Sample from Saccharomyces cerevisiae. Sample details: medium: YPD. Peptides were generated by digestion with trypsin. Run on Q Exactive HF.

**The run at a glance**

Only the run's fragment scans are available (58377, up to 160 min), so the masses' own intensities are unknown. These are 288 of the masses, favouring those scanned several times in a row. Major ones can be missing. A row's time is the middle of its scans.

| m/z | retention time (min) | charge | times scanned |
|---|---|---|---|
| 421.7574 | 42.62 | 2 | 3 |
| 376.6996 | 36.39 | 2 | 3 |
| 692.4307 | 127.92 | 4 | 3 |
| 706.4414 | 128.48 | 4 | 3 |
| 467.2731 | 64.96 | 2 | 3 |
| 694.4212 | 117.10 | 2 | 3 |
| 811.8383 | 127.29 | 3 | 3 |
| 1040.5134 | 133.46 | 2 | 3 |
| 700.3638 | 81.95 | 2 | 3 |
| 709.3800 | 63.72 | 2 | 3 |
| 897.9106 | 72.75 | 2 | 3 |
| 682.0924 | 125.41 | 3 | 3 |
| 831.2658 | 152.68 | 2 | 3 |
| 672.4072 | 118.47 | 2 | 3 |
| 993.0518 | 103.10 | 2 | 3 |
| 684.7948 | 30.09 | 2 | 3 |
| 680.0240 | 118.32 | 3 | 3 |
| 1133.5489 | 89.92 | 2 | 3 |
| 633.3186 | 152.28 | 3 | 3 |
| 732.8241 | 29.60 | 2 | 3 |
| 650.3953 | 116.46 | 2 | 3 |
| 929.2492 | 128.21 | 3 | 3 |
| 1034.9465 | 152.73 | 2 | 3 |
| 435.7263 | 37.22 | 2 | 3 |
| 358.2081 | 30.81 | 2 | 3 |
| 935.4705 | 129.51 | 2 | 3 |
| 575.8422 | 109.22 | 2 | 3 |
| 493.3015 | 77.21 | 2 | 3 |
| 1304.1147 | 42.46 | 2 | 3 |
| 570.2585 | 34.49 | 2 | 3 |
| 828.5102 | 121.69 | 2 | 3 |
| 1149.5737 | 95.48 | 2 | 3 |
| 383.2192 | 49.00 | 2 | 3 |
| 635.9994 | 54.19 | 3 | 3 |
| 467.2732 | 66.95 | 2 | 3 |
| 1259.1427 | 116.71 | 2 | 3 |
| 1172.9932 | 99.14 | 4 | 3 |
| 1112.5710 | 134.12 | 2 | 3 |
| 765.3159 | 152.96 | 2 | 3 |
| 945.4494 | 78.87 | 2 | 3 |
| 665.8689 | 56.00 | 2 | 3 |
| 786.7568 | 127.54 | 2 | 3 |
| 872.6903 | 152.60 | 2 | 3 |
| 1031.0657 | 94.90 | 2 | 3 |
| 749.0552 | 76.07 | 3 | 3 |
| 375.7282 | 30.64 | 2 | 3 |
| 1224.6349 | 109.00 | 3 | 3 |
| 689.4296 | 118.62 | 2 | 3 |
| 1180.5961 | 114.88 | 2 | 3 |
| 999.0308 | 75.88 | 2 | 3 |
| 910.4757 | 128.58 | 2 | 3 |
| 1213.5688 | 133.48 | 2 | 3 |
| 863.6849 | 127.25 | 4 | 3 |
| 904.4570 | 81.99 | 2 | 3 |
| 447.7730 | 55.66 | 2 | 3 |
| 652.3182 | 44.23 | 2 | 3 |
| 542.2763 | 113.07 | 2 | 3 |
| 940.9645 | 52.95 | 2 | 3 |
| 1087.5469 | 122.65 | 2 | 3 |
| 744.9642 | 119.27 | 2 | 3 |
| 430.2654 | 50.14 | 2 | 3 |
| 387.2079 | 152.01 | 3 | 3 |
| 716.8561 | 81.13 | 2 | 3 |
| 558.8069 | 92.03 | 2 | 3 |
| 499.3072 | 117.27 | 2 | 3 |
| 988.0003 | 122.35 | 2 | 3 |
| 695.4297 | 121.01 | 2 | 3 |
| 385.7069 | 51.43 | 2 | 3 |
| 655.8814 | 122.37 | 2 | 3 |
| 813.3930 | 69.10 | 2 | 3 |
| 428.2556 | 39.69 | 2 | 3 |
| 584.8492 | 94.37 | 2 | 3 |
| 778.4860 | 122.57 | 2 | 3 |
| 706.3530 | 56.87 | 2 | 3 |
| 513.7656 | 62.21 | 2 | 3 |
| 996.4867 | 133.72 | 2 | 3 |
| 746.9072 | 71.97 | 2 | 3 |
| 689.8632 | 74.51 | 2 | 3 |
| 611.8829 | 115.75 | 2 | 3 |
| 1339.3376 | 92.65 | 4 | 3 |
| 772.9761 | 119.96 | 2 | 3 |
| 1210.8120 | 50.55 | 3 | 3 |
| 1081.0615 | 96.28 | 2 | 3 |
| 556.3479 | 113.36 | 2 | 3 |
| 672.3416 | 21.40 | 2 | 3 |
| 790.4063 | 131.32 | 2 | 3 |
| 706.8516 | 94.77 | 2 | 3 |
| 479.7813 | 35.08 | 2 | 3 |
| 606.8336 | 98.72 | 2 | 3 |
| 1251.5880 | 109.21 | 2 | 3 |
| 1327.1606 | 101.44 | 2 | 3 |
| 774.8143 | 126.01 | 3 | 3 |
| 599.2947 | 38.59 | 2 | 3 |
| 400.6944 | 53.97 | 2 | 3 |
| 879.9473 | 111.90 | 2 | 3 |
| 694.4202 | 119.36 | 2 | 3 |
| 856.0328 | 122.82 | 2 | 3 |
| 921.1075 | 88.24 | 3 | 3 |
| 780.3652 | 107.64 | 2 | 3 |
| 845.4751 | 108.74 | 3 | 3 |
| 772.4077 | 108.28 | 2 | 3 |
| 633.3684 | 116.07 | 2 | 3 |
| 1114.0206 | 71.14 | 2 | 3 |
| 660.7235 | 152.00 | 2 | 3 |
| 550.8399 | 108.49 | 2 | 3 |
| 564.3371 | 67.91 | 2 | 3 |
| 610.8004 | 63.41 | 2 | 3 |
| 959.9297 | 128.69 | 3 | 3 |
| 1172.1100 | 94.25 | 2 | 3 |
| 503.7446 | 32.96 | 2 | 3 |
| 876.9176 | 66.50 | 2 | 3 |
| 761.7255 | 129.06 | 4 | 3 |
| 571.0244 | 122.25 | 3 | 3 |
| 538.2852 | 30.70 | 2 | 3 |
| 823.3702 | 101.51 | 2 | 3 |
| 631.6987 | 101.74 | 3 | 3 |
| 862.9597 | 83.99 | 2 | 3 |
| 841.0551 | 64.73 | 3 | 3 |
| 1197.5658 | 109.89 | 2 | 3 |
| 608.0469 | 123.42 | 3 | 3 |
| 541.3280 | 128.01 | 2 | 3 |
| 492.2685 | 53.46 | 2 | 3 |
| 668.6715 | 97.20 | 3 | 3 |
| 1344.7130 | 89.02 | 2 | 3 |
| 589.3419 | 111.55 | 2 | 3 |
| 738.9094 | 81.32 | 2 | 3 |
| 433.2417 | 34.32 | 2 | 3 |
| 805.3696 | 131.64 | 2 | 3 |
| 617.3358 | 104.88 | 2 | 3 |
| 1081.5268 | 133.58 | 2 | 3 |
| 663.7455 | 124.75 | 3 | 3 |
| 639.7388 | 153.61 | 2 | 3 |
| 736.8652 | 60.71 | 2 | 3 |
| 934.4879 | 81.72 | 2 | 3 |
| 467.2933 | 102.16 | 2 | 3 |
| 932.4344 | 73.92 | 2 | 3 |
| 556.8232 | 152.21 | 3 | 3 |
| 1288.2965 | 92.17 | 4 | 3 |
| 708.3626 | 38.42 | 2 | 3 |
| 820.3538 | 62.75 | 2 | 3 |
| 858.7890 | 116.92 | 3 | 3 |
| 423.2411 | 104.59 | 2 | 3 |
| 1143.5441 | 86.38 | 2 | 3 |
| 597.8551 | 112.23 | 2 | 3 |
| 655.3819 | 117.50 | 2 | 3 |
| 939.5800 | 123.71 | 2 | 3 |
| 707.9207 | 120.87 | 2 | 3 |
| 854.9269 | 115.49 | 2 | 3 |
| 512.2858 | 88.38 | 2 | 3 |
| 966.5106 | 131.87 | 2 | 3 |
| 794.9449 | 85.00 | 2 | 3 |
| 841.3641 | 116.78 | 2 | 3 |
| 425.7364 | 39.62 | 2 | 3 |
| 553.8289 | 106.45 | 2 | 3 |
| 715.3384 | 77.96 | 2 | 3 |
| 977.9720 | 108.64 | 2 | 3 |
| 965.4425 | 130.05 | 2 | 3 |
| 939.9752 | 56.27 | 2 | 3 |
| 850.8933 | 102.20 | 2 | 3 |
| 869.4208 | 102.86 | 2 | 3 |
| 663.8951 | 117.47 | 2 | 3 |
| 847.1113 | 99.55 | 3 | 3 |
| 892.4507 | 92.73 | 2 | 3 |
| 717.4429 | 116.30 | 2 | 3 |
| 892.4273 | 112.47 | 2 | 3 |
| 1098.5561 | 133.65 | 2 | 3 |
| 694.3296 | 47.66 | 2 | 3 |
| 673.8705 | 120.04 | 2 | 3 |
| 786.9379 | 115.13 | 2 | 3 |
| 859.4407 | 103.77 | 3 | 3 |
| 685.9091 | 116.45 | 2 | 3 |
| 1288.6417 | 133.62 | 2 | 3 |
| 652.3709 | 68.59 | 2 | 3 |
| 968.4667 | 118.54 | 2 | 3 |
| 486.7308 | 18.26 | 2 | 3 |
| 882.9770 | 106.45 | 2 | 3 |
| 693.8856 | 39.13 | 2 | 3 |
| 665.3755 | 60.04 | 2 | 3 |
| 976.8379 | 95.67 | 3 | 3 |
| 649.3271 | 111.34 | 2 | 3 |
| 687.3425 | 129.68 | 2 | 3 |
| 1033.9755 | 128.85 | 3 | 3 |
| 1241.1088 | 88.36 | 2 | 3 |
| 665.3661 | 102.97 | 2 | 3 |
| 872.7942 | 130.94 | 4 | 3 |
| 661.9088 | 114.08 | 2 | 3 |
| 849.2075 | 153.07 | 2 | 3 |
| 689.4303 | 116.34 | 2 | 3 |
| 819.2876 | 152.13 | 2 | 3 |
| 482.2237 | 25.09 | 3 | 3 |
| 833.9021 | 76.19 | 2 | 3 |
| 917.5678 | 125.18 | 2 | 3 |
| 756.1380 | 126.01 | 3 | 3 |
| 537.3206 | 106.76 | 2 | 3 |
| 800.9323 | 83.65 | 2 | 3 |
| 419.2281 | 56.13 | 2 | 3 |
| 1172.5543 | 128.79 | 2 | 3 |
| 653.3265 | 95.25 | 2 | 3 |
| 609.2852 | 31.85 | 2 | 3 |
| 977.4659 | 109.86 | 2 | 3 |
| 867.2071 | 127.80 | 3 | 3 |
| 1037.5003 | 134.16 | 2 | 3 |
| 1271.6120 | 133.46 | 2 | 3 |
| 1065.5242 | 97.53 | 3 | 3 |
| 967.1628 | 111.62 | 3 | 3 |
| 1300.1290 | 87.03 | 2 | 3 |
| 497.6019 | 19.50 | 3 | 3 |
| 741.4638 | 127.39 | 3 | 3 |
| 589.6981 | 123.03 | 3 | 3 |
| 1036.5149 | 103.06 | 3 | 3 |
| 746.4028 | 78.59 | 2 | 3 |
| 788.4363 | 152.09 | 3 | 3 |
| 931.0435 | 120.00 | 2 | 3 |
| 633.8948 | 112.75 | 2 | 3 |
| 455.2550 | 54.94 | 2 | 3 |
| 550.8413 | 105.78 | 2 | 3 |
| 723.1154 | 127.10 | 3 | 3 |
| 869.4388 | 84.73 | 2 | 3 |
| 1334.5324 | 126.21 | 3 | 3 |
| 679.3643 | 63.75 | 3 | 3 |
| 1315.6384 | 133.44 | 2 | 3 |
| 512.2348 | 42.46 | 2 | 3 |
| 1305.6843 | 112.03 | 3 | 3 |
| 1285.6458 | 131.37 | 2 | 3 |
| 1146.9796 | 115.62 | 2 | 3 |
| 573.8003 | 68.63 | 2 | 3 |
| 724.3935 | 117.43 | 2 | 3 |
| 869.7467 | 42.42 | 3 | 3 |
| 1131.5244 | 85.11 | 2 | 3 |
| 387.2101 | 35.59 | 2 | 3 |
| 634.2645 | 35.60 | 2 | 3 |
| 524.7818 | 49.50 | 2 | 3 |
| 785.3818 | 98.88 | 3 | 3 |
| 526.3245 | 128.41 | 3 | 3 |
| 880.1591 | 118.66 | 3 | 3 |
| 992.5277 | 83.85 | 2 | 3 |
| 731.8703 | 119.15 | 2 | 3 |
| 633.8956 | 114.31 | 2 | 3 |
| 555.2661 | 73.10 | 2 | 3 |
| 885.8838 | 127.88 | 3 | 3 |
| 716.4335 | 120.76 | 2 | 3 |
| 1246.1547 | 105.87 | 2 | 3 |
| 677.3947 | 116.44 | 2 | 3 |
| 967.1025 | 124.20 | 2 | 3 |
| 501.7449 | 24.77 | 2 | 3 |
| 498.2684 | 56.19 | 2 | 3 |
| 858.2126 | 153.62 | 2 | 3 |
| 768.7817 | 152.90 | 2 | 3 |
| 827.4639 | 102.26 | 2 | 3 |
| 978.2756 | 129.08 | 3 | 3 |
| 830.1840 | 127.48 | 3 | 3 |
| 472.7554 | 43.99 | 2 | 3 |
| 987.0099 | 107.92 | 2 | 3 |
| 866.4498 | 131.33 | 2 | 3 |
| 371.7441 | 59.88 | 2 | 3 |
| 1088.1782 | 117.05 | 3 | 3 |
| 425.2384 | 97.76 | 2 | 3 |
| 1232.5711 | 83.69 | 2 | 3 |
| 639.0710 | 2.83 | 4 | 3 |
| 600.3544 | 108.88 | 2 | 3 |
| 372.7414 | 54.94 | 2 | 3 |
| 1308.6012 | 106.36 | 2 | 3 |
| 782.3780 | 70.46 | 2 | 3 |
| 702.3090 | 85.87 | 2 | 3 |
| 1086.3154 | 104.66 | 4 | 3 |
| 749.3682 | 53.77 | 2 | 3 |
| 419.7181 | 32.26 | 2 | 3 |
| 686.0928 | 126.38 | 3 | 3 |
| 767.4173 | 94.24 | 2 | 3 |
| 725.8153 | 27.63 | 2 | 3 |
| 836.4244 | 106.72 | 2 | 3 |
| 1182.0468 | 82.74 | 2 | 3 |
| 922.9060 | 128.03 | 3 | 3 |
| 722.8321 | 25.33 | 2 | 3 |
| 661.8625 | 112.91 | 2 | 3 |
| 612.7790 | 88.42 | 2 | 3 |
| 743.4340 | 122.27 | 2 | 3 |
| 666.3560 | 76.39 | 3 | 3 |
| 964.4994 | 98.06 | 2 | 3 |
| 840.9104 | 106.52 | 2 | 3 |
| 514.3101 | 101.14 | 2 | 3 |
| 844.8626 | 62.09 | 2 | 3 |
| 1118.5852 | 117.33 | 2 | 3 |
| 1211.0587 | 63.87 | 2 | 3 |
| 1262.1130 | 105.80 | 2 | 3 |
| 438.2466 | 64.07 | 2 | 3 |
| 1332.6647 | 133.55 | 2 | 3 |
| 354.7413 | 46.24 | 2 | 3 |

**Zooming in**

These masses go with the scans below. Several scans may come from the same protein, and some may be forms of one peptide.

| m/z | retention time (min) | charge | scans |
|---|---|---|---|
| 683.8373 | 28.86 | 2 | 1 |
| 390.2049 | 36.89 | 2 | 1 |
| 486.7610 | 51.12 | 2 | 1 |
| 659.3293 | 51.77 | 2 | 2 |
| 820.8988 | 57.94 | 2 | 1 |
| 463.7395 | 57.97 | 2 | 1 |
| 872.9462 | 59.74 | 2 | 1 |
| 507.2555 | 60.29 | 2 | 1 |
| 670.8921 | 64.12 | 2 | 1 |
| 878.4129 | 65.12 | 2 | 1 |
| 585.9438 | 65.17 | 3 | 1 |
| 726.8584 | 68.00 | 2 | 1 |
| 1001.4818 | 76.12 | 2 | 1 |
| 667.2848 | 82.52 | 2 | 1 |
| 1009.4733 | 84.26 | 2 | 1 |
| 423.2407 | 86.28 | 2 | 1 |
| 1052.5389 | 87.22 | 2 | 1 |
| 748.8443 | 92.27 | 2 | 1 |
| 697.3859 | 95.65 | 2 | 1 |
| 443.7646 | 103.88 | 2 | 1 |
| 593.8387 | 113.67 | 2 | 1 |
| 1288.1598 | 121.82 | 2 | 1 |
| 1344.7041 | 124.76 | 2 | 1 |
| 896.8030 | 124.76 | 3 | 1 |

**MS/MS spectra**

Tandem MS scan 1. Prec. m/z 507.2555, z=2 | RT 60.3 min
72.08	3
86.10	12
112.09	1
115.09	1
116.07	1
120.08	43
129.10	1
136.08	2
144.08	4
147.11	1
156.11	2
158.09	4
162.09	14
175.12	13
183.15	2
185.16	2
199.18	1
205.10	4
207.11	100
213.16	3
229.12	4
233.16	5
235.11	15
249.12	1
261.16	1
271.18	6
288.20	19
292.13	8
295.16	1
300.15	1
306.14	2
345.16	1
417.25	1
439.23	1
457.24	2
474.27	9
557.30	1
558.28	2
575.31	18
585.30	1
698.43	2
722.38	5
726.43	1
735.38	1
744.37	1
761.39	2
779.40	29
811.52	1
Fragment annotation: 175.12 is y(1) +R; 288.20 is y(2) +L; 417.25 is y(3) +E; 474.27 is y(4) +G; 575.31 is y(5) +T; 722.38 is y(6) +F; 779.40 is y(7) +G; 235.11 is b(2) +SF; 292.13 is b(3) +G; 158.09 is y(1)-NH3; 271.18 is y(2)-NH3; 457.24 is y(4)-NH3; 557.30 is y(5)-H2O; 558.28 is y(5)-NH3; 761.39 is y(7)-H2O; 207.11 is a(2); 205.10 is int FG; 249.12 is int FT; 300.15 is int GEL; 306.14 is int GFT; 86.10 is imm. L/I; 112.09 is imm. R-NH3; 120.08 is imm. F
Putative IDs:
* SFGFTGELR (0.99)

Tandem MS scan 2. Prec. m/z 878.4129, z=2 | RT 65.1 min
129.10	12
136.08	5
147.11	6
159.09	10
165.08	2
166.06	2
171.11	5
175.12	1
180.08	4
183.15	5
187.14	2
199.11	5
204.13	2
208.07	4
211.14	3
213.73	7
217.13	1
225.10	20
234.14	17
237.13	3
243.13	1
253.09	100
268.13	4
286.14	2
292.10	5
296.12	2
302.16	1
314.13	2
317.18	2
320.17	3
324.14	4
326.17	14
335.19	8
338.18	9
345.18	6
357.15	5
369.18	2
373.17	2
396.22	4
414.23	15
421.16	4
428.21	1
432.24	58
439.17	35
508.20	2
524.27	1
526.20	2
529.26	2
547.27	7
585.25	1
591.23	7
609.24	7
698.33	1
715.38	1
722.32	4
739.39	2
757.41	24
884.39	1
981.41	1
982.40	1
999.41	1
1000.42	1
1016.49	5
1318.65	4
Fragment annotation: 147.11 is y(1) +K; 234.14 is y(2) +S; 335.19 is y(3) +T; 432.24 is y(4) +P; 547.27 is y(5) +D; 757.41 is y(7) +PL; 1016.49 is y(10) +GSD; 253.09 is b(2) +DH; 439.17 is b(3) +W; 526.20 is b(4) +S; 884.39 is b(8); 999.41 is b(9) +D; 129.10 is y(1)-H2O; 317.18 is y(3)-H2O; 414.23 is y(4)-H2O; 529.26 is y(5)-H2O; 739.39 is y(7)-H2O; 428.21 is y(8)-NH3^2; 421.16 is b(3)-H2O; 508.20 is b(4)-H2O; 609.24 is b(5)-H2O; 722.32 is b(6)-H2O; 981.41 is b(9)-H2O; 225.10 is a(2); 171.11 is int LG; 183.15 is int PL-CO; 199.11 is int PT; 211.14 is int PL; 268.13 is int PTS-H2O; 286.14 is int PTS; 296.12 is int DPT-H2O; 314.13 is int DPT; 324.14 is int HW; 326.17 is int DPL; 373.17 is int LGSD; 524.27 is int PLDPT; 159.09 is imm. W; 982.40 is b(9)-H2O 13C; 1000.42 is b(9) 13C
Putative IDs:
* DHWSTLGSDPLDPTSK (0.99)

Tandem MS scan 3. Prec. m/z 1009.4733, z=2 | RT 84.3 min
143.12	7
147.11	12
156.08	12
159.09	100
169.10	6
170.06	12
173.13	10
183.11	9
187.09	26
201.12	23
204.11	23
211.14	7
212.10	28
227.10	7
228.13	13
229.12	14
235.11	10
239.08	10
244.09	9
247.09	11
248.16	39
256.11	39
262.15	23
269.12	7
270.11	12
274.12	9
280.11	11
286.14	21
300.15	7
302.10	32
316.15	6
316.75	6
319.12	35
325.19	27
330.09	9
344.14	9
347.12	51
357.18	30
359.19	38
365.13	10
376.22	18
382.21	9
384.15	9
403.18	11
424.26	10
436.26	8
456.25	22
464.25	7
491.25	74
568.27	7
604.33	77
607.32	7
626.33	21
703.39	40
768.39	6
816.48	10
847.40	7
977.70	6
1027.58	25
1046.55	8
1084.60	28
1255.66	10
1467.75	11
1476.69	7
Fragment annotation: 147.11 is y(1) +K; 248.16 is y(2) +T; 376.22 is y(3) +Q; 491.25 is y(4) +D; 604.33 is y(5) +I; 703.39 is y(6) +V; 816.48 is y(7) +L; 1027.58 is y(9) +PN; 1084.60 is y(10) +G; 1255.66 is y(12) +GN; 1467.75 is y(14) +PD; 347.12 is b(2) +WC[+57.0215]; 359.19 is y(3)-NH3; 319.12 is a(2); 201.12 is int ID-CO; 212.10 is int PN; 228.13 is int NL; 229.12 is int ID; 244.09 is int DQ; 269.12 is int NGP; 270.11 is int GPD; 325.19 is int PNL; 357.18 is int IDQ; 365.13 is int C[+57.0215]FG; 382.21 is int GPNL; 384.15 is int PDGN; 424.26 is int PNLV; 456.25 is int VIDQ; 159.09 is imm. W
Putative IDs:
* WC[+57.0215]FGPDGNGPNLVIDQTK (0.99)

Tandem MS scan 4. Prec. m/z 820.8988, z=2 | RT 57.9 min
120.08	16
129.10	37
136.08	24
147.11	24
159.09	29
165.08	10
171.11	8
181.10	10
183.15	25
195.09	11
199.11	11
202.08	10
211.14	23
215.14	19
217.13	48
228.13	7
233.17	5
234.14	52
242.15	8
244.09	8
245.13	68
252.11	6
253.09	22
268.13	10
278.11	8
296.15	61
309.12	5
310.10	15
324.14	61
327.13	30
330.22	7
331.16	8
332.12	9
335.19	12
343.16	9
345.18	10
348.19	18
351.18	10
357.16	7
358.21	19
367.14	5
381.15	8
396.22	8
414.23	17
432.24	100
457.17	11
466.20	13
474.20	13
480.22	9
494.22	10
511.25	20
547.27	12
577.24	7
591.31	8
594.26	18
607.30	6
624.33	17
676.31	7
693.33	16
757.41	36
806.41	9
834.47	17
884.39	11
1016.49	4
Relative to scan 2, this peptide measures about 115.03 Da lighter. Recurring here: that scan's y(1), y(2), y(3), y(4), y(5), y(7) and y(10). Moved by the same mass: scan 2's b(3) to 324.14 (b(2) here), b(9) to 884.39 (b(8) here).
Fragment annotation: 147.11 is y(1) +K; 234.14 is y(2) +S; 335.19 is y(3) +T; 432.24 is y(4) +P; 547.27 is y(5) +D; 757.41 is y(7) +PL; 1016.49 is y(10) +GSD; 324.14 is b(2) +HW; 884.39 is b(8); 129.10 is y(1)-H2O; 414.23 is y(4)-H2O; 494.22 is b(4)-H2O; 607.30 is b(5)-H2O; 296.15 is a(2); 159.09 is imm. W
Putative IDs:
* HWSTLGSDPLDPTSK (0.99)

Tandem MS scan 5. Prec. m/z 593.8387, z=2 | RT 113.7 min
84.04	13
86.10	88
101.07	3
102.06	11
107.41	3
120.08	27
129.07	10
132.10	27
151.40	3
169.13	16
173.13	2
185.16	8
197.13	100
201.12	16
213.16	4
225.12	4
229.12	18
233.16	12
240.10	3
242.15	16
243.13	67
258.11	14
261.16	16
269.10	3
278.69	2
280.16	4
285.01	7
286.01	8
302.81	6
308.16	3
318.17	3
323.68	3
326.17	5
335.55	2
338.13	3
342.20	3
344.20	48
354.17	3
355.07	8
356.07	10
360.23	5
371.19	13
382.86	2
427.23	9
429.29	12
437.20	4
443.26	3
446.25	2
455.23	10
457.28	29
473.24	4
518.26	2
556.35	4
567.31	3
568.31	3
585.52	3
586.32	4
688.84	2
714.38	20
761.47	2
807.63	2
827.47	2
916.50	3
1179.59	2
Fragment annotation: 132.10 is y(1) +I; 242.15 is b(2) +IQ; 371.19 is b(3) +E; 567.31 is b(5) +PV; 714.38 is b(6) +F; 827.47 is b(7) +L; 243.13 is y(2)-H2O; 342.20 is y(3)-H2O; 225.12 is b(2)-NH3; 354.17 is b(3)-NH3; 308.16 is int EPV-H2O; 326.17 is int EPV; 344.20 is int PVF; 360.23 is int VFL; 457.28 is int PVFL; 473.24 is int EPVF; 556.35 is int PVFLV; 84.04 is imm. E-H2O; 86.10 is imm. L/I; 101.07 is imm. Q; 102.06 is imm. E; 120.08 is imm. F
Putative IDs:
* IQEPVFLVEI (0.99)

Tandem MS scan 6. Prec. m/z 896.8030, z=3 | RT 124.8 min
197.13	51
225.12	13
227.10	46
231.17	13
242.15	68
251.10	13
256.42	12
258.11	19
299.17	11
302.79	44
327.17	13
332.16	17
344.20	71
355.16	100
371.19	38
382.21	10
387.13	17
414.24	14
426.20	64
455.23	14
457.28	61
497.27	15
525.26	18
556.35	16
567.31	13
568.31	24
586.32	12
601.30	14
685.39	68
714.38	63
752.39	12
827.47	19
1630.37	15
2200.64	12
Against scan 5, the neutral mass is about 1501.72 Da heavier. The peaks in common include that scan's b(2), b(3), b(5), b(6) and b(7).
Fragment annotation: 231.17 is y(2) +VL; 242.15 is b(2) +IQ; 371.19 is b(3) +E; 567.31 is b(5) +PV; 714.38 is b(6) +F; 827.47 is b(7) +L; 225.12 is b(2)-NH3; 299.17 is int QAV; 344.20 is int PVF; 355.16 is int QEP; 387.13 is int C[+57.0215]PE; 426.20 is int PEQA; 457.28 is int PVFL; 525.26 is int PEQAV; 556.35 is int PVFLV; 685.39 is int PVFLVE
Putative IDs:
* IQEPVFLVEIQC[+57.0215]PEQAVGGIYSVL (0.90)

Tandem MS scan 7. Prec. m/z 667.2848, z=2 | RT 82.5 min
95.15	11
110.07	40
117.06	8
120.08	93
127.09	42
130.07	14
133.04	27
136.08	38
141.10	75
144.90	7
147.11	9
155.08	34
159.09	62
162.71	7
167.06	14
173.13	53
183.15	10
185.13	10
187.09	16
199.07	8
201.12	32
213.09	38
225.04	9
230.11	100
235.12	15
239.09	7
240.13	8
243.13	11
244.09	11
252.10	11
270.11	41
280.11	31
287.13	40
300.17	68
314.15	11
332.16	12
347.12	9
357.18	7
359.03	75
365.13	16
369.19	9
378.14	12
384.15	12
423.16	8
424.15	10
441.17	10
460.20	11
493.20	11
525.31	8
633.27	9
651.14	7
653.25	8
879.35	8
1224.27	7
Fragment annotation: 230.11 is y(2) +PN; 287.13 is y(3) +G; 300.17 is b(2) +IW; 460.20 is b(3) +C[+57.0215]; 213.09 is y(2)-NH3; 270.11 is y(3)-NH3; 384.15 is y(4)-NH3; 441.17 is y(5)-NH3; 653.25 is y(7)-NH3; 365.13 is int C[+57.0215]FG; 120.08 is imm. F; 133.04 is imm. C(cam); 159.09 is imm. W
Putative IDs:
* IWC[+57.0215]FGPDGNGPN (0.75)
* another sequence or form (0.25)

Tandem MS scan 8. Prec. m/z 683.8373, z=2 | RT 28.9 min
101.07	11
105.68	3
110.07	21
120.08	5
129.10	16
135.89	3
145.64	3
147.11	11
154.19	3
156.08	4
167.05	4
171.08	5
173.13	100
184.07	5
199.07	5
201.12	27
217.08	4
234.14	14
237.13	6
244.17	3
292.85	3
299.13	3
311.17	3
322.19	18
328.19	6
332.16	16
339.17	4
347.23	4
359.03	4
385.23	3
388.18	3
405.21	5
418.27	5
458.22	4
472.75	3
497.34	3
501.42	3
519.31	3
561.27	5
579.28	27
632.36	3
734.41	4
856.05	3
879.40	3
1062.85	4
Fragment annotation: 147.11 is y(1) +K; 234.14 is y(2) +S; 347.23 is y(3) +L; 418.27 is y(4) +A; 519.31 is y(5) +T; 734.41 is y(7) +SQ; 201.12 is b(2) +TV; 129.10 is y(1)-H2O; 173.13 is a(2); 199.07 is int ES-H2O; 217.08 is int ES; 388.18 is int SQTA; 101.07 is imm. Q
Putative IDs:
* TVESESSQTALSK (0.99)

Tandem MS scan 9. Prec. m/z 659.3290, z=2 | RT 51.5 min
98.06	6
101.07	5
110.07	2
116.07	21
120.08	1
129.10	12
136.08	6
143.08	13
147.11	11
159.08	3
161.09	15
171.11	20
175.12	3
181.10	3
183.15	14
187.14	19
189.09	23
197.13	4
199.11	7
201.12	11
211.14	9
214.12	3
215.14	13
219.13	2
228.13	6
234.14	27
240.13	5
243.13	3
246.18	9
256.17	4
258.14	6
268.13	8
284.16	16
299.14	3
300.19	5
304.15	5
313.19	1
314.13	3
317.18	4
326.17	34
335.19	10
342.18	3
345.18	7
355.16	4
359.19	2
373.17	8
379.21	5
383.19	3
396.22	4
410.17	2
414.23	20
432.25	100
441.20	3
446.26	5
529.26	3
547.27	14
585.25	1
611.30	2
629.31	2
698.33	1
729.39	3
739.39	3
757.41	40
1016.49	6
Compared with scan 4, this peptide measures about 323.14 Da lighter. Shared peaks include scan 4's y(1), y(2), y(3), y(4), y(5), y(7) and y(10).
Fragment annotation: 147.11 is y(1) +K; 234.14 is y(2) +S; 335.19 is y(3) +T; 432.25 is y(4) +P; 547.27 is y(5) +D; 757.41 is y(7) +PL; 379.21 is y(7)^2; 1016.49 is y(10) +GSD; 189.09 is b(2) +ST; 359.19 is b(4) +LG; 129.10 is y(1)-H2O; 317.18 is y(3)-H2O; 414.23 is y(4)-H2O; 529.26 is y(5)-H2O; 739.39 is y(7)-H2O; 284.16 is b(3)-H2O; 161.09 is a(2); 171.11 is int LG; 181.10 is int PT-H2O; 183.15 is int PL-CO; 187.14 is int TL-CO; 197.13 is int TL-H2O; 199.11 is int PT; 211.14 is int PL; 215.14 is int TL; 240.13 is int LGS-H2O; 258.14 is int LGS; 314.13 is int DPT; 326.17 is int DPL; 373.17 is int LGSD; 441.20 is int DPLD; 611.30 is int PLDPTS
Putative IDs:
* STLGSDPLDPTSK (0.99)

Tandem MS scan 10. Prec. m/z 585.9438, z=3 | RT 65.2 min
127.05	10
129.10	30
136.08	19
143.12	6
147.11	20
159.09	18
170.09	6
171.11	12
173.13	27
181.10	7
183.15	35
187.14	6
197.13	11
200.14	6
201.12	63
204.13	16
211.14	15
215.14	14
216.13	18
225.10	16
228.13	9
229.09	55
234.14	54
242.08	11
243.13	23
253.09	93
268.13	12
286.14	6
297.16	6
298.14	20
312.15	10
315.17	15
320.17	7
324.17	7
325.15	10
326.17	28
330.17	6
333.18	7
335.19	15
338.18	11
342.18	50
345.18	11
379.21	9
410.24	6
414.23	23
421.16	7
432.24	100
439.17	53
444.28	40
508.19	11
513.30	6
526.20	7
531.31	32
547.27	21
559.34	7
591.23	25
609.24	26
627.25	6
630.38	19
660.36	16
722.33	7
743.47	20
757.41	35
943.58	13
The same neutral mass as scan 2, in a different charge state and at about the same time. The peaks in common include scan 2's b(3), b(4), y(1), y(2), y(3), y(4), y(5) and y(7).
Fragment annotation: 147.11 is y(1) +K; 234.14 is y(2) +S; 335.19 is y(3) +T; 432.24 is y(4) +P; 547.27 is y(5) +D; 660.36 is y(6) +L; 757.41 is y(7) +P; 379.21 is y(7)^2; 253.09 is b(2) +DH; 127.05 is b(2)^2; 439.17 is b(3) +W; 526.20 is b(4) +S; 627.25 is b(5) +T; 129.10 is y(1)-H2O; 216.13 is y(2)-H2O; 414.23 is y(4)-H2O; 421.16 is b(3)-H2O; 508.19 is b(4)-H2O; 609.24 is b(5)-H2O; 722.33 is b(6)-H2O; 225.10 is a(2); 143.12 is int LG-CO; 171.11 is int LG; 183.15 is int PL-CO; 187.14 is int TL-CO; 197.13 is int TL-H2O; 211.14 is int PL; 215.14 is int TL; 268.13 is int PTS-H2O; 286.14 is int PTS; 326.17 is int DPL
Putative IDs:
* DHWSTLGSDPLDPTSK (0.99)

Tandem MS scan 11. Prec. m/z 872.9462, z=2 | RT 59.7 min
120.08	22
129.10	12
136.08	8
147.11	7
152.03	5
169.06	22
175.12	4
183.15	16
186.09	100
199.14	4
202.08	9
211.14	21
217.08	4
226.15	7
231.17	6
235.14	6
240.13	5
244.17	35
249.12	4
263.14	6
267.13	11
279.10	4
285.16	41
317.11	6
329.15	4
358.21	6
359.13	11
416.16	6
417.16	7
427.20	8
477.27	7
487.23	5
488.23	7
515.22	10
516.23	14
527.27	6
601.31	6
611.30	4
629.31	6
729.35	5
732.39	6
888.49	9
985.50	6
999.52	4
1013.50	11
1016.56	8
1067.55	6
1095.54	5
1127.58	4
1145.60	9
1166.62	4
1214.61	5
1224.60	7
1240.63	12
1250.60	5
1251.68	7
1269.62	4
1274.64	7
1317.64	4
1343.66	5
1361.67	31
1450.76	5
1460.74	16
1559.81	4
Fragment annotation: 267.13 is y(2) +FT; 477.27 is y(4) +PL; 732.39 is y(7) +PGT; 888.49 is y(8) +R; 1016.56 is y(9) +Q; 1145.60 is y(10) +E; 1274.64 is y(11) +E; 1361.67 is y(12) +S; 1460.74 is y(13) +V; 1559.81 is y(14) +V; 186.09 is b(2) +GQ; 285.16 is b(3) +V; 729.35 is b(7); 1013.50 is b(9) +QR; 249.12 is y(2)-H2O; 999.52 is y(9)-NH3; 1127.58 is y(10)-H2O; 629.31 is y(11)-NH3^2; 1343.66 is y(12)-H2O; 169.06 is b(2)-NH3; 1250.60 is b(12)-H2O; 183.15 is int PL-CO; 199.14 is int VV; 211.14 is int PL; 217.08 is int SE; 358.21 is int PLF; 120.08 is imm. F
Putative IDs:
* GQVVSEEQRPGTPLFT (0.99)

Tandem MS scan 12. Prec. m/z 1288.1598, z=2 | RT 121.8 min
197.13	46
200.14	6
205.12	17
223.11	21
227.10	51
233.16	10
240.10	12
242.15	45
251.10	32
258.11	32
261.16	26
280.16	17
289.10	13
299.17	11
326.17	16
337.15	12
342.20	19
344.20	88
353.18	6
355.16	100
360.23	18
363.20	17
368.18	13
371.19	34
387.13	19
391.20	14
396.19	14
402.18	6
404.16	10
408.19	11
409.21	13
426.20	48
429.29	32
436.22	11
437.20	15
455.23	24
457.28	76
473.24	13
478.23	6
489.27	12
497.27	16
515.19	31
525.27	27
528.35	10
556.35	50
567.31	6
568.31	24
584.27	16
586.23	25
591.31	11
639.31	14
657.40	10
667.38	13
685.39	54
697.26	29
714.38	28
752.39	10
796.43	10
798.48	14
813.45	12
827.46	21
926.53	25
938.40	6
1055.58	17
Against scan 6, this peptide measures about 113.08 Da lighter. Recurring here: that scan's b(2), b(3), b(5), b(6) and b(7).
Fragment annotation: 205.12 is y(2) +SV; 368.18 is y(3) +Y; 242.15 is b(2) +IQ; 371.19 is b(3) +E; 567.31 is b(5) +PV; 714.38 is b(6) +F; 827.46 is b(7) +L; 926.53 is b(8) +V; 1055.58 is b(9) +E; 353.18 is b(3)-H2O
Putative IDs:
* IQEPVFLVEIQC[+57.0215]PEQAVGGIYSV (0.90)

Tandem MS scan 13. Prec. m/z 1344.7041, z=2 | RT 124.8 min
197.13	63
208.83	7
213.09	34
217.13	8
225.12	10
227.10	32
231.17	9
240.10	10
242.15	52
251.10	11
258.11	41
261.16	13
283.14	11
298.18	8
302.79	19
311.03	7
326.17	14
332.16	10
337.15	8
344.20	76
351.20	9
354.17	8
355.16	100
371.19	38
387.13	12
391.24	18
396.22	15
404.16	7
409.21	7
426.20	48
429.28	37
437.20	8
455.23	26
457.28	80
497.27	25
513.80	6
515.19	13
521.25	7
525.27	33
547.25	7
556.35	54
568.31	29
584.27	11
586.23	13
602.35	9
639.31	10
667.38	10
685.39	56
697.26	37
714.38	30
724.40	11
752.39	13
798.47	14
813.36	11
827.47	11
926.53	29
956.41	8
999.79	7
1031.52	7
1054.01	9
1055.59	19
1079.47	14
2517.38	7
Same neutral mass as scan 6, at another charge and at about the same time. The peaks in common include that scan's b(2), b(3), b(6), b(7) and y(2).
Fragment annotation: 231.17 is y(2) +VL; 242.15 is b(2) +IQ; 371.19 is b(3) +E; 714.38 is b(6) +PVF; 827.47 is b(7) +L; 926.53 is b(8) +V; 1055.59 is b(9) +E; 225.12 is b(2)-NH3; 354.17 is b(3)-NH3
Putative IDs:
* IQEPVFLVEIQC[+57.0215]PEQAVGGIYSVL (0.75)
* another sequence or form (0.25)

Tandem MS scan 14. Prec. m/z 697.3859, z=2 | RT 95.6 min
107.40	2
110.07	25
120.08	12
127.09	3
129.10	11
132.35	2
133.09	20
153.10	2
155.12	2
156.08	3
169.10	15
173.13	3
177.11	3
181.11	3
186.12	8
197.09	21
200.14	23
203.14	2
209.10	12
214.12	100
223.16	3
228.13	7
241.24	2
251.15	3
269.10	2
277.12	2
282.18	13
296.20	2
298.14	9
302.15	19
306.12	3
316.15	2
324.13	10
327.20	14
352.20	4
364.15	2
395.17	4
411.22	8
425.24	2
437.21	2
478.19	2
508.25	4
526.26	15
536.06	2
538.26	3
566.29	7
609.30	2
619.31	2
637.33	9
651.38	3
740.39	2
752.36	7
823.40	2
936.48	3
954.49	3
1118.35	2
Fragment annotation: 203.14 is y(2) +AI; 526.26 is y(5) +HAD; 740.39 is y(7) +TL; 954.49 is y(9) +DV; 214.12 is b(2) +VN; 327.20 is b(3) +I; 508.25 is y(5)-H2O; 936.48 is y(9)-H2O; 197.09 is b(2)-NH3; 186.12 is a(2); 181.11 is int HA-CO; 200.14 is int NI-CO; 209.10 is int HA; 223.16 is int LH-CO; 228.13 is int NI; 251.15 is int LH; 298.14 is int DVT-H2O; 316.15 is int DVT; 324.13 is int HAD; 352.20 is int TLH; 395.17 is int HADA; 437.21 is int LHAD; 110.07 is imm. H
Putative IDs:
* VNILDVTLHADAI (0.99)

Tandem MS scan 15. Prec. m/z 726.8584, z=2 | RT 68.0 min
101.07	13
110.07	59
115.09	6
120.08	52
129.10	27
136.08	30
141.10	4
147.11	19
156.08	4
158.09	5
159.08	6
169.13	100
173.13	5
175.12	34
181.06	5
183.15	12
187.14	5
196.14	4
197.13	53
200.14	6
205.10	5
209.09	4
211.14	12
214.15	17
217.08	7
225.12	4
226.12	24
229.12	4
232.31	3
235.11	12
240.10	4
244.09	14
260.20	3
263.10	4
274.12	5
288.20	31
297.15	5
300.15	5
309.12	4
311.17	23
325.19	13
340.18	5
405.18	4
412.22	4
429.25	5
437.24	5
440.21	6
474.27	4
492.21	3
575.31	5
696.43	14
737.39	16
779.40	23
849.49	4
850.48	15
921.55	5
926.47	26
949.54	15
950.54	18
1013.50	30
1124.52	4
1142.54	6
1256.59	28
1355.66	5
Against scan 1, this peptide measures about 439.21 Da heavier. Shared peaks include scan 1's y(1), y(2), y(4), y(5) and y(7).
Fragment annotation: 175.12 is y(1) +R; 288.20 is y(2) +L; 474.27 is y(4) +GE; 575.31 is y(5) +T; 779.40 is y(7) +GF; 926.47 is y(8) +F; 1013.50 is y(9) +S; 1142.54 is y(10) +E; 1256.59 is y(11) +N; 1355.66 is y(12) +V; 197.13 is b(2) +PV; 311.17 is b(3) +N; 440.21 is b(4) +E; 158.09 is y(1)-NH3; 1124.52 is y(10)-H2O; 169.13 is a(2); 159.08 is int TG; 205.10 is int FG; 217.08 is int ES; 235.11 is int SF; 244.09 is int NE; 300.15 is int GEL; 120.08 is imm. F
Putative IDs:
* PVNESFGFTGELR (0.99)

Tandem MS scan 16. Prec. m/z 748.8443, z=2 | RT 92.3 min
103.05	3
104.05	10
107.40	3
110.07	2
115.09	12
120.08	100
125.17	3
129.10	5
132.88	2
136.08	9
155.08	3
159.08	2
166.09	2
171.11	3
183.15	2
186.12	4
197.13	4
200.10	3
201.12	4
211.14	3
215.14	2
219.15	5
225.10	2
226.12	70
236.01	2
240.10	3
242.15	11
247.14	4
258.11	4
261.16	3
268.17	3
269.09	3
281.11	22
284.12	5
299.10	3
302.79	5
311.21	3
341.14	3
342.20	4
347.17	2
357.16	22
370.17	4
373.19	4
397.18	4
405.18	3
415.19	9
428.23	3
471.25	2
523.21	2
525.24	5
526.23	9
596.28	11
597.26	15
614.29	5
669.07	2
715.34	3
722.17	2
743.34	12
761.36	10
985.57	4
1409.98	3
Fragment annotation: 281.11 is y(2) +FD; 200.10 is b(2) +QA; 415.19 is b(5) +TGG; 614.29 is b(7) +QA; 761.36 is b(8) +F; 284.12 is b(3)-NH3; 341.14 is b(4)-NH3; 397.18 is b(5)-H2O; 525.24 is b(6)-H2O; 526.23 is b(6)-NH3; 596.28 is b(7)-H2O; 597.26 is b(7)-NH3; 743.34 is b(8)-H2O; 159.08 is int TG; 219.15 is int VF-CO; 226.12 is int PQ; 247.14 is int VF; 347.17 is int QAF; 357.16 is int PQM; 373.19 is int FPQ; 104.05 is imm. M; 120.08 is imm. F
Putative IDs:
* QATGGQAFPQMVFD (0.90)

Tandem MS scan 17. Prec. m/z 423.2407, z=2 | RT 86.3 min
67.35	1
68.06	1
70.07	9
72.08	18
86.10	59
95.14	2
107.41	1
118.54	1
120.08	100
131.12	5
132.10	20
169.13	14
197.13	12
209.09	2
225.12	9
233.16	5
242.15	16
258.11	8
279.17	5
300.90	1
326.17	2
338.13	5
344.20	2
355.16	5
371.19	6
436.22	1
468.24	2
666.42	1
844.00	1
Compared with scan 5, the neutral mass is about 341.20 Da lighter. Shared peaks include that scan's b(2), b(3) and y(1).
Fragment annotation: 132.10 is y(1) +L; 279.17 is y(2) +F; 242.15 is b(2) +IQ; 371.19 is b(3) +E; 468.24 is b(4) +P; 225.12 is b(2)-NH3; 169.13 is int PV-CO; 197.13 is int PV; 258.11 is int QE; 326.17 is int EPV; 344.20 is int PVF; 355.16 is int QEP; 70.07 is imm. P; 72.08 is imm. V; 86.10 is imm. L/I; 120.08 is imm. F
Putative IDs:
* IQEPVFL (0.98)

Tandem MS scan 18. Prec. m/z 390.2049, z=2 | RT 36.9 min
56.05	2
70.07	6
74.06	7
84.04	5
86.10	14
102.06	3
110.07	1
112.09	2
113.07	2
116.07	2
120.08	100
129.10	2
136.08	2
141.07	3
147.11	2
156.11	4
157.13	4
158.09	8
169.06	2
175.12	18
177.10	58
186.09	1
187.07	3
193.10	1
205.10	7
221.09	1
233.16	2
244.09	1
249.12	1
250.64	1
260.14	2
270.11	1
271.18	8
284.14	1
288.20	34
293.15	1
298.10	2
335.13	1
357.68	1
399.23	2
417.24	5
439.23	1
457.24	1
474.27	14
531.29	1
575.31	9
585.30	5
Compared with scan 1, this peptide measures about 234.10 Da lighter. The peaks in common include that scan's y(1), y(2), y(3), y(4) and y(5).
Fragment annotation: 175.12 is y(1) +R; 288.20 is y(2) +L; 417.24 is y(3) +E; 474.27 is y(4) +G; 575.31 is y(5) +T; 205.10 is b(2) +GF; 158.09 is y(1)-NH3; 271.18 is y(2)-NH3; 399.23 is y(3)-H2O; 457.24 is y(4)-NH3; 177.10 is a(2); 169.06 is int GE-H2O; 187.07 is int GE; 249.12 is int FT; 74.06 is imm. T; 84.04 is imm. E-H2O; 86.10 is imm. L/I; 102.06 is imm. E; 112.09 is imm. R-NH3; 120.08 is imm. F
Putative IDs:
* GFTGELR (0.99)

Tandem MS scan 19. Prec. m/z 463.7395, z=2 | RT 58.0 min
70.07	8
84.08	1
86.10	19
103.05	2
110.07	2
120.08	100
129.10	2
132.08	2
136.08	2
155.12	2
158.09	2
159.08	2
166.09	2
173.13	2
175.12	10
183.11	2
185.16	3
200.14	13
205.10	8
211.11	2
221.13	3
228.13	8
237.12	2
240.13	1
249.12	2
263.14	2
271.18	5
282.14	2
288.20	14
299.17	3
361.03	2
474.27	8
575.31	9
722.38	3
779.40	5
Compared with scan 1, this peptide measures about 87.03 Da lighter. Shared peaks include scan 1's y(1), y(2), y(4), y(5), y(6) and y(7). Shifted by that mass: scan 1's b(3) to 205.10 (b(2) here).
Fragment annotation: 175.12 is y(1) +R; 288.20 is y(2) +L; 474.27 is y(4) +GE; 575.31 is y(5) +T; 722.38 is y(6) +F; 779.40 is y(7) +G; 205.10 is b(2) +FG; 158.09 is y(1)-NH3; 271.18 is y(2)-NH3; 159.08 is int TG; 221.13 is int FT-CO; 249.12 is int FT; 86.10 is imm. L/I; 120.08 is imm. F
Putative IDs:
* FGFTGELR (0.99)

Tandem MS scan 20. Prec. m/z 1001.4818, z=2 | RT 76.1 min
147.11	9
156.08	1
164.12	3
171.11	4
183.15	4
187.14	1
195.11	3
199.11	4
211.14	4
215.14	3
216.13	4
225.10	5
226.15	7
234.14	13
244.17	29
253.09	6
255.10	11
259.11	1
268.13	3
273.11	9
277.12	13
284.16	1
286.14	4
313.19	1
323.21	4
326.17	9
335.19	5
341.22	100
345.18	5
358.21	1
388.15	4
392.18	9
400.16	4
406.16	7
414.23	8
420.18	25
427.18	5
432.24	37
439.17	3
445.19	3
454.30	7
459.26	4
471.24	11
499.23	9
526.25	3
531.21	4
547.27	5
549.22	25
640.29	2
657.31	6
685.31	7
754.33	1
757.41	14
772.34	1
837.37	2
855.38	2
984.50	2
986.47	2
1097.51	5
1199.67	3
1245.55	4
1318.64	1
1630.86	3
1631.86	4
Against scan 2, the neutral mass is about 246.14 Da heavier. The peaks in common include scan 2's y(1), y(2), y(3), y(4), y(5) and y(7). Moved by the same mass: that scan's b(2) to 499.23 (b(4) here), b(3) to 685.31 (b(5) here), b(4) to 772.34 (b(6) here), b(9) to 1245.55 (b(11) here).
Fragment annotation: 147.11 is y(1) +K; 234.14 is y(2) +S; 335.19 is y(3) +T; 432.24 is y(4) +P; 547.27 is y(5) +D; 757.41 is y(7) +PL; 499.23 is b(4); 685.31 is b(5) +W; 772.34 is b(6) +S; 986.47 is b(8) +TL; 1245.55 is b(11) +GSD; 216.13 is y(2)-H2O; 414.23 is y(4)-H2O; 471.24 is y(9)-H2O^2; 754.33 is b(6)-H2O; 855.38 is b(7)-H2O; 657.31 is a(5); 268.13 is int PTS-H2O; 286.14 is int PTS; 326.17 is int DPL; 400.16 is int FDH; 439.17 is int DHW
Putative IDs:
* VFDHWSTLGSDPLDPTSK (0.99)

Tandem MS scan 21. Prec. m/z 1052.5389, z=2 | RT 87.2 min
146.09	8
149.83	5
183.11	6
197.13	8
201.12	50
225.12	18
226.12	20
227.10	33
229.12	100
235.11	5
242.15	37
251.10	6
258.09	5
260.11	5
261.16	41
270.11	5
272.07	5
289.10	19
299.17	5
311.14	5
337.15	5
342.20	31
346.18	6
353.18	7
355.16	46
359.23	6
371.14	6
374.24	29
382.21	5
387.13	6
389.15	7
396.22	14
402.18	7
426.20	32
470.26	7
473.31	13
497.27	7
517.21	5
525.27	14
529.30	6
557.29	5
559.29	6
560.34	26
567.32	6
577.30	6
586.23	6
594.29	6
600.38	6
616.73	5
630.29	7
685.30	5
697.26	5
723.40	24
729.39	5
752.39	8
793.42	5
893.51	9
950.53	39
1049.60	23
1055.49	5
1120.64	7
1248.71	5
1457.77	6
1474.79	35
Fragment annotation: 261.16 is y(2) +NK; 374.24 is y(3) +L; 473.31 is y(4) +V; 560.34 is y(5) +S; 723.40 is y(6) +Y; 893.51 is y(8) +GI; 950.53 is y(9) +G; 1049.60 is y(10) +V; 1120.64 is y(11) +A; 1474.79 is y(14) +PEQ; 229.12 is b(2) +VE; 342.20 is b(3) +I; 470.26 is b(4) +Q; 630.29 is b(5) +C[+57.0215]; 1055.49 is b(9); 1457.77 is y(14)-NH3; 729.39 is y(14)-NH3^2; 201.12 is a(2); 227.10 is int PE; 242.15 is int IQ; 251.10 is int YS; 258.09 is int C[+57.0215]P; 289.10 is int QC[+57.0215]; 299.17 is int QAV; 337.15 is int PEQ-H2O; 355.16 is int PEQ; 387.13 is int C[+57.0215]PE; 402.18 is int IQC[+57.0215]; 426.20 is int PEQA; 525.27 is int PEQAV
Putative IDs:
* VEIQC[+57.0215]PEQAVGGIYSVLNK (0.99)

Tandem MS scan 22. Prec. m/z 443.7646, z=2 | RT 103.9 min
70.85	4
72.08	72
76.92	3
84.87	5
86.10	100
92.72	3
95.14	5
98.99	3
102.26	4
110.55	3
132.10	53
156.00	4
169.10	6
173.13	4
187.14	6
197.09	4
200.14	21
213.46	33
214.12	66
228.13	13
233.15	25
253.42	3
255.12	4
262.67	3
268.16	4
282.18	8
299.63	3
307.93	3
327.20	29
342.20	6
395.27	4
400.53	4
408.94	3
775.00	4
Against scan 14, the neutral mass is about 507.24 Da lighter. Recurring here: that scan's b(2) and b(3). Moved by the same mass: that scan's y(7) to 233.15 (y(2) here).
Fragment annotation: 132.10 is y(1) +L; 233.15 is y(2) +T; 214.12 is b(2) +VN; 327.20 is b(3) +I; 197.09 is b(2)-NH3; 200.14 is int NI-CO; 228.13 is int NI; 342.20 is int ILD; 72.08 is imm. V; 86.10 is imm. L/I
Putative IDs:
* VNILDVTL (0.95)

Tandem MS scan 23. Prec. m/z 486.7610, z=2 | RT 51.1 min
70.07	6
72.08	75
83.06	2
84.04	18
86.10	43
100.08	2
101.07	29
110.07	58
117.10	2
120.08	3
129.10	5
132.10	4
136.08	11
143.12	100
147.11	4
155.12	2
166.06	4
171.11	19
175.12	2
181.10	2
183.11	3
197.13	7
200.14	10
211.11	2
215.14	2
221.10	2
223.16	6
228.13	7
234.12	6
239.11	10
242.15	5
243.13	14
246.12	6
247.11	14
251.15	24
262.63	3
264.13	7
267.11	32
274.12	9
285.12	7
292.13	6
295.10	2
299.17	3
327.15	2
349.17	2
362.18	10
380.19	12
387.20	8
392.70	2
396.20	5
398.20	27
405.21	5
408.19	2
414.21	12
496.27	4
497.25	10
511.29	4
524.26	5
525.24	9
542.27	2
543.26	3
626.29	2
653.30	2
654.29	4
Fragment annotation: 132.10 is y(1) +I; 398.20 is y(3) +HE; 511.29 is y(4) +L; 171.11 is b(2) +AV; 299.17 is b(3) +Q; 243.13 is y(2)-H2O; 380.19 is y(3)-H2O; 392.70 is y(6)-H2O^2; 143.12 is a(2); 200.14 is int VQ-CO; 223.16 is int LH-CO; 228.13 is int VQ; 239.11 is int HE-CO; 251.15 is int LH; 264.13 is int QY-CO; 267.11 is int HE; 292.13 is int QY; 405.21 is int QYL; 414.21 is int YLH; 542.27 is int QYLH; 543.26 is int YLHE; 72.08 is imm. V; 84.04 is imm. E-H2O; 86.10 is imm. L/I; 101.07 is imm. Q; 110.07 is imm. H; 136.08 is imm. Y
Putative IDs:
* AVQYLHEI (0.95)

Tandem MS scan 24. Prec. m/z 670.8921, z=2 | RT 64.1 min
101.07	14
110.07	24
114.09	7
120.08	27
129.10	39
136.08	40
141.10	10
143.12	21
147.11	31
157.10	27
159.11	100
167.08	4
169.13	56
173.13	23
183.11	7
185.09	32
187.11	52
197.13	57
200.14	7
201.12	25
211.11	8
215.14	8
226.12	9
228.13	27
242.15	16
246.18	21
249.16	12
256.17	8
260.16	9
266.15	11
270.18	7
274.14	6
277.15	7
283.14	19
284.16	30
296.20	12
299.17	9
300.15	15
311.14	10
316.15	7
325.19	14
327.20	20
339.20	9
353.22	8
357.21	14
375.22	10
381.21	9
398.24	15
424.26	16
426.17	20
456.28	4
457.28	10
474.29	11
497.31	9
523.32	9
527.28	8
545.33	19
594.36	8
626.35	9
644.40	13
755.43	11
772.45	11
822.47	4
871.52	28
Fragment annotation: 147.11 is y(1) +K; 246.18 is y(2) +V; 375.22 is y(3) +E; 474.29 is y(4) +V; 545.33 is y(5) +A; 644.40 is y(6) +V; 772.45 is y(7) +Q; 871.52 is y(8) +V; 187.11 is b(2) +SV; 274.14 is b(3) +S; 129.10 is y(1)-H2O; 357.21 is y(3)-H2O; 456.28 is y(4)-H2O; 755.43 is y(7)-NH3; 159.11 is a(2); 266.15 is int VSP-H2O; 270.18 is int VAV; 284.16 is int VSP; 296.20 is int PVV; 299.17 is int QVA; 300.15 is int AVE; 327.20 is int VVQ; 398.24 is int VQVA; 424.26 is int PVVQ; 523.32 is int PVVQV; 594.36 is int PVVQVA; 101.07 is imm. Q
Putative IDs:
* SVSPVVQVAVEVK (0.99)

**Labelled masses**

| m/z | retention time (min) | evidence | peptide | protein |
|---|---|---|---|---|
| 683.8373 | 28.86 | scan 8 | TVESESSQTALSK | EFT1 |
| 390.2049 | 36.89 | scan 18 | GFTGELR | EFT1 |
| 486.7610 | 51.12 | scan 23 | AVQYLHEI | EFT1 |
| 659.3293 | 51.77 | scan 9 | STLGSDPLDPTSK | EFT1 |
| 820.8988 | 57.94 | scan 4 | HWSTLGSDPLDPTSK | EFT1 |
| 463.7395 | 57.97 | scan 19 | FGFTGELR | EFT1 |
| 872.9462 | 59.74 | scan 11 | GQVVSEEQRPGTPLFT | EFT1 |
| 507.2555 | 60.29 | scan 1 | SFGFTGELR | EFT1 |
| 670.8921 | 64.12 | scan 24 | SVSPVVQVAVEVK | EFT1 |
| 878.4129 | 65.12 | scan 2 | DHWSTLGSDPLDPTSK | EFT1 |
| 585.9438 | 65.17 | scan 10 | DHWSTLGSDPLDPTSK | EFT1 |
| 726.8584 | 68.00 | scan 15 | PVNESFGFTGELR | EFT1 |
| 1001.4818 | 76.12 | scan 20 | VFDHWSTLGSDPLDPTSK | EFT1 |
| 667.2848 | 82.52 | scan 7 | IWC[+57.0215]FGPDGNGPN (uncertain) | EFT1, if the peptide is right |
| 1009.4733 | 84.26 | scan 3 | WC[+57.0215]FGPDGNGPNLVIDQTK | EFT1 |
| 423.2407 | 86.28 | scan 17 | IQEPVFL | EFT1 |
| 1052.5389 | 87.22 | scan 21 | VEIQC[+57.0215]PEQAVGGIYSVLNK | EFT1 |
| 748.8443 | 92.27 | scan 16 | QATGGQAFPQMVFD | EFT1 |
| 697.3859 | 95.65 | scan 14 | VNILDVTLHADAI | EFT1 |
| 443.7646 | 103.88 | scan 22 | VNILDVTL | EFT1 |
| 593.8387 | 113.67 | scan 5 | IQEPVFLVEI | EFT1 |
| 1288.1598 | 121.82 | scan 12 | IQEPVFLVEIQC[+57.0215]PEQAVGGIYSV | EFT1 |
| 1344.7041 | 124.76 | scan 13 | IQEPVFLVEIQC[+57.0215]PEQAVGGIYSVL (uncertain) | EFT1, if the peptide is right |
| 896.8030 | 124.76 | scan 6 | IQEPVFLVEIQC[+57.0215]PEQAVGGIYSVL | EFT1 |

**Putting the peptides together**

- Scans 1, 2, 3, 4, 5, 6, 8, 9, 10, 11, 12, 14, 15, 16, 17, 18, 19, 20, 21, 22, 23 and 24: 21 peptides of Elongation factor 2 (EFT1, P32324). These scans cover residues 484-496, 566-578, 634-659, 686-698, 724-749, 752-767 and 773-814 of its 842 residues. Scans 7 and 13 may belong here too.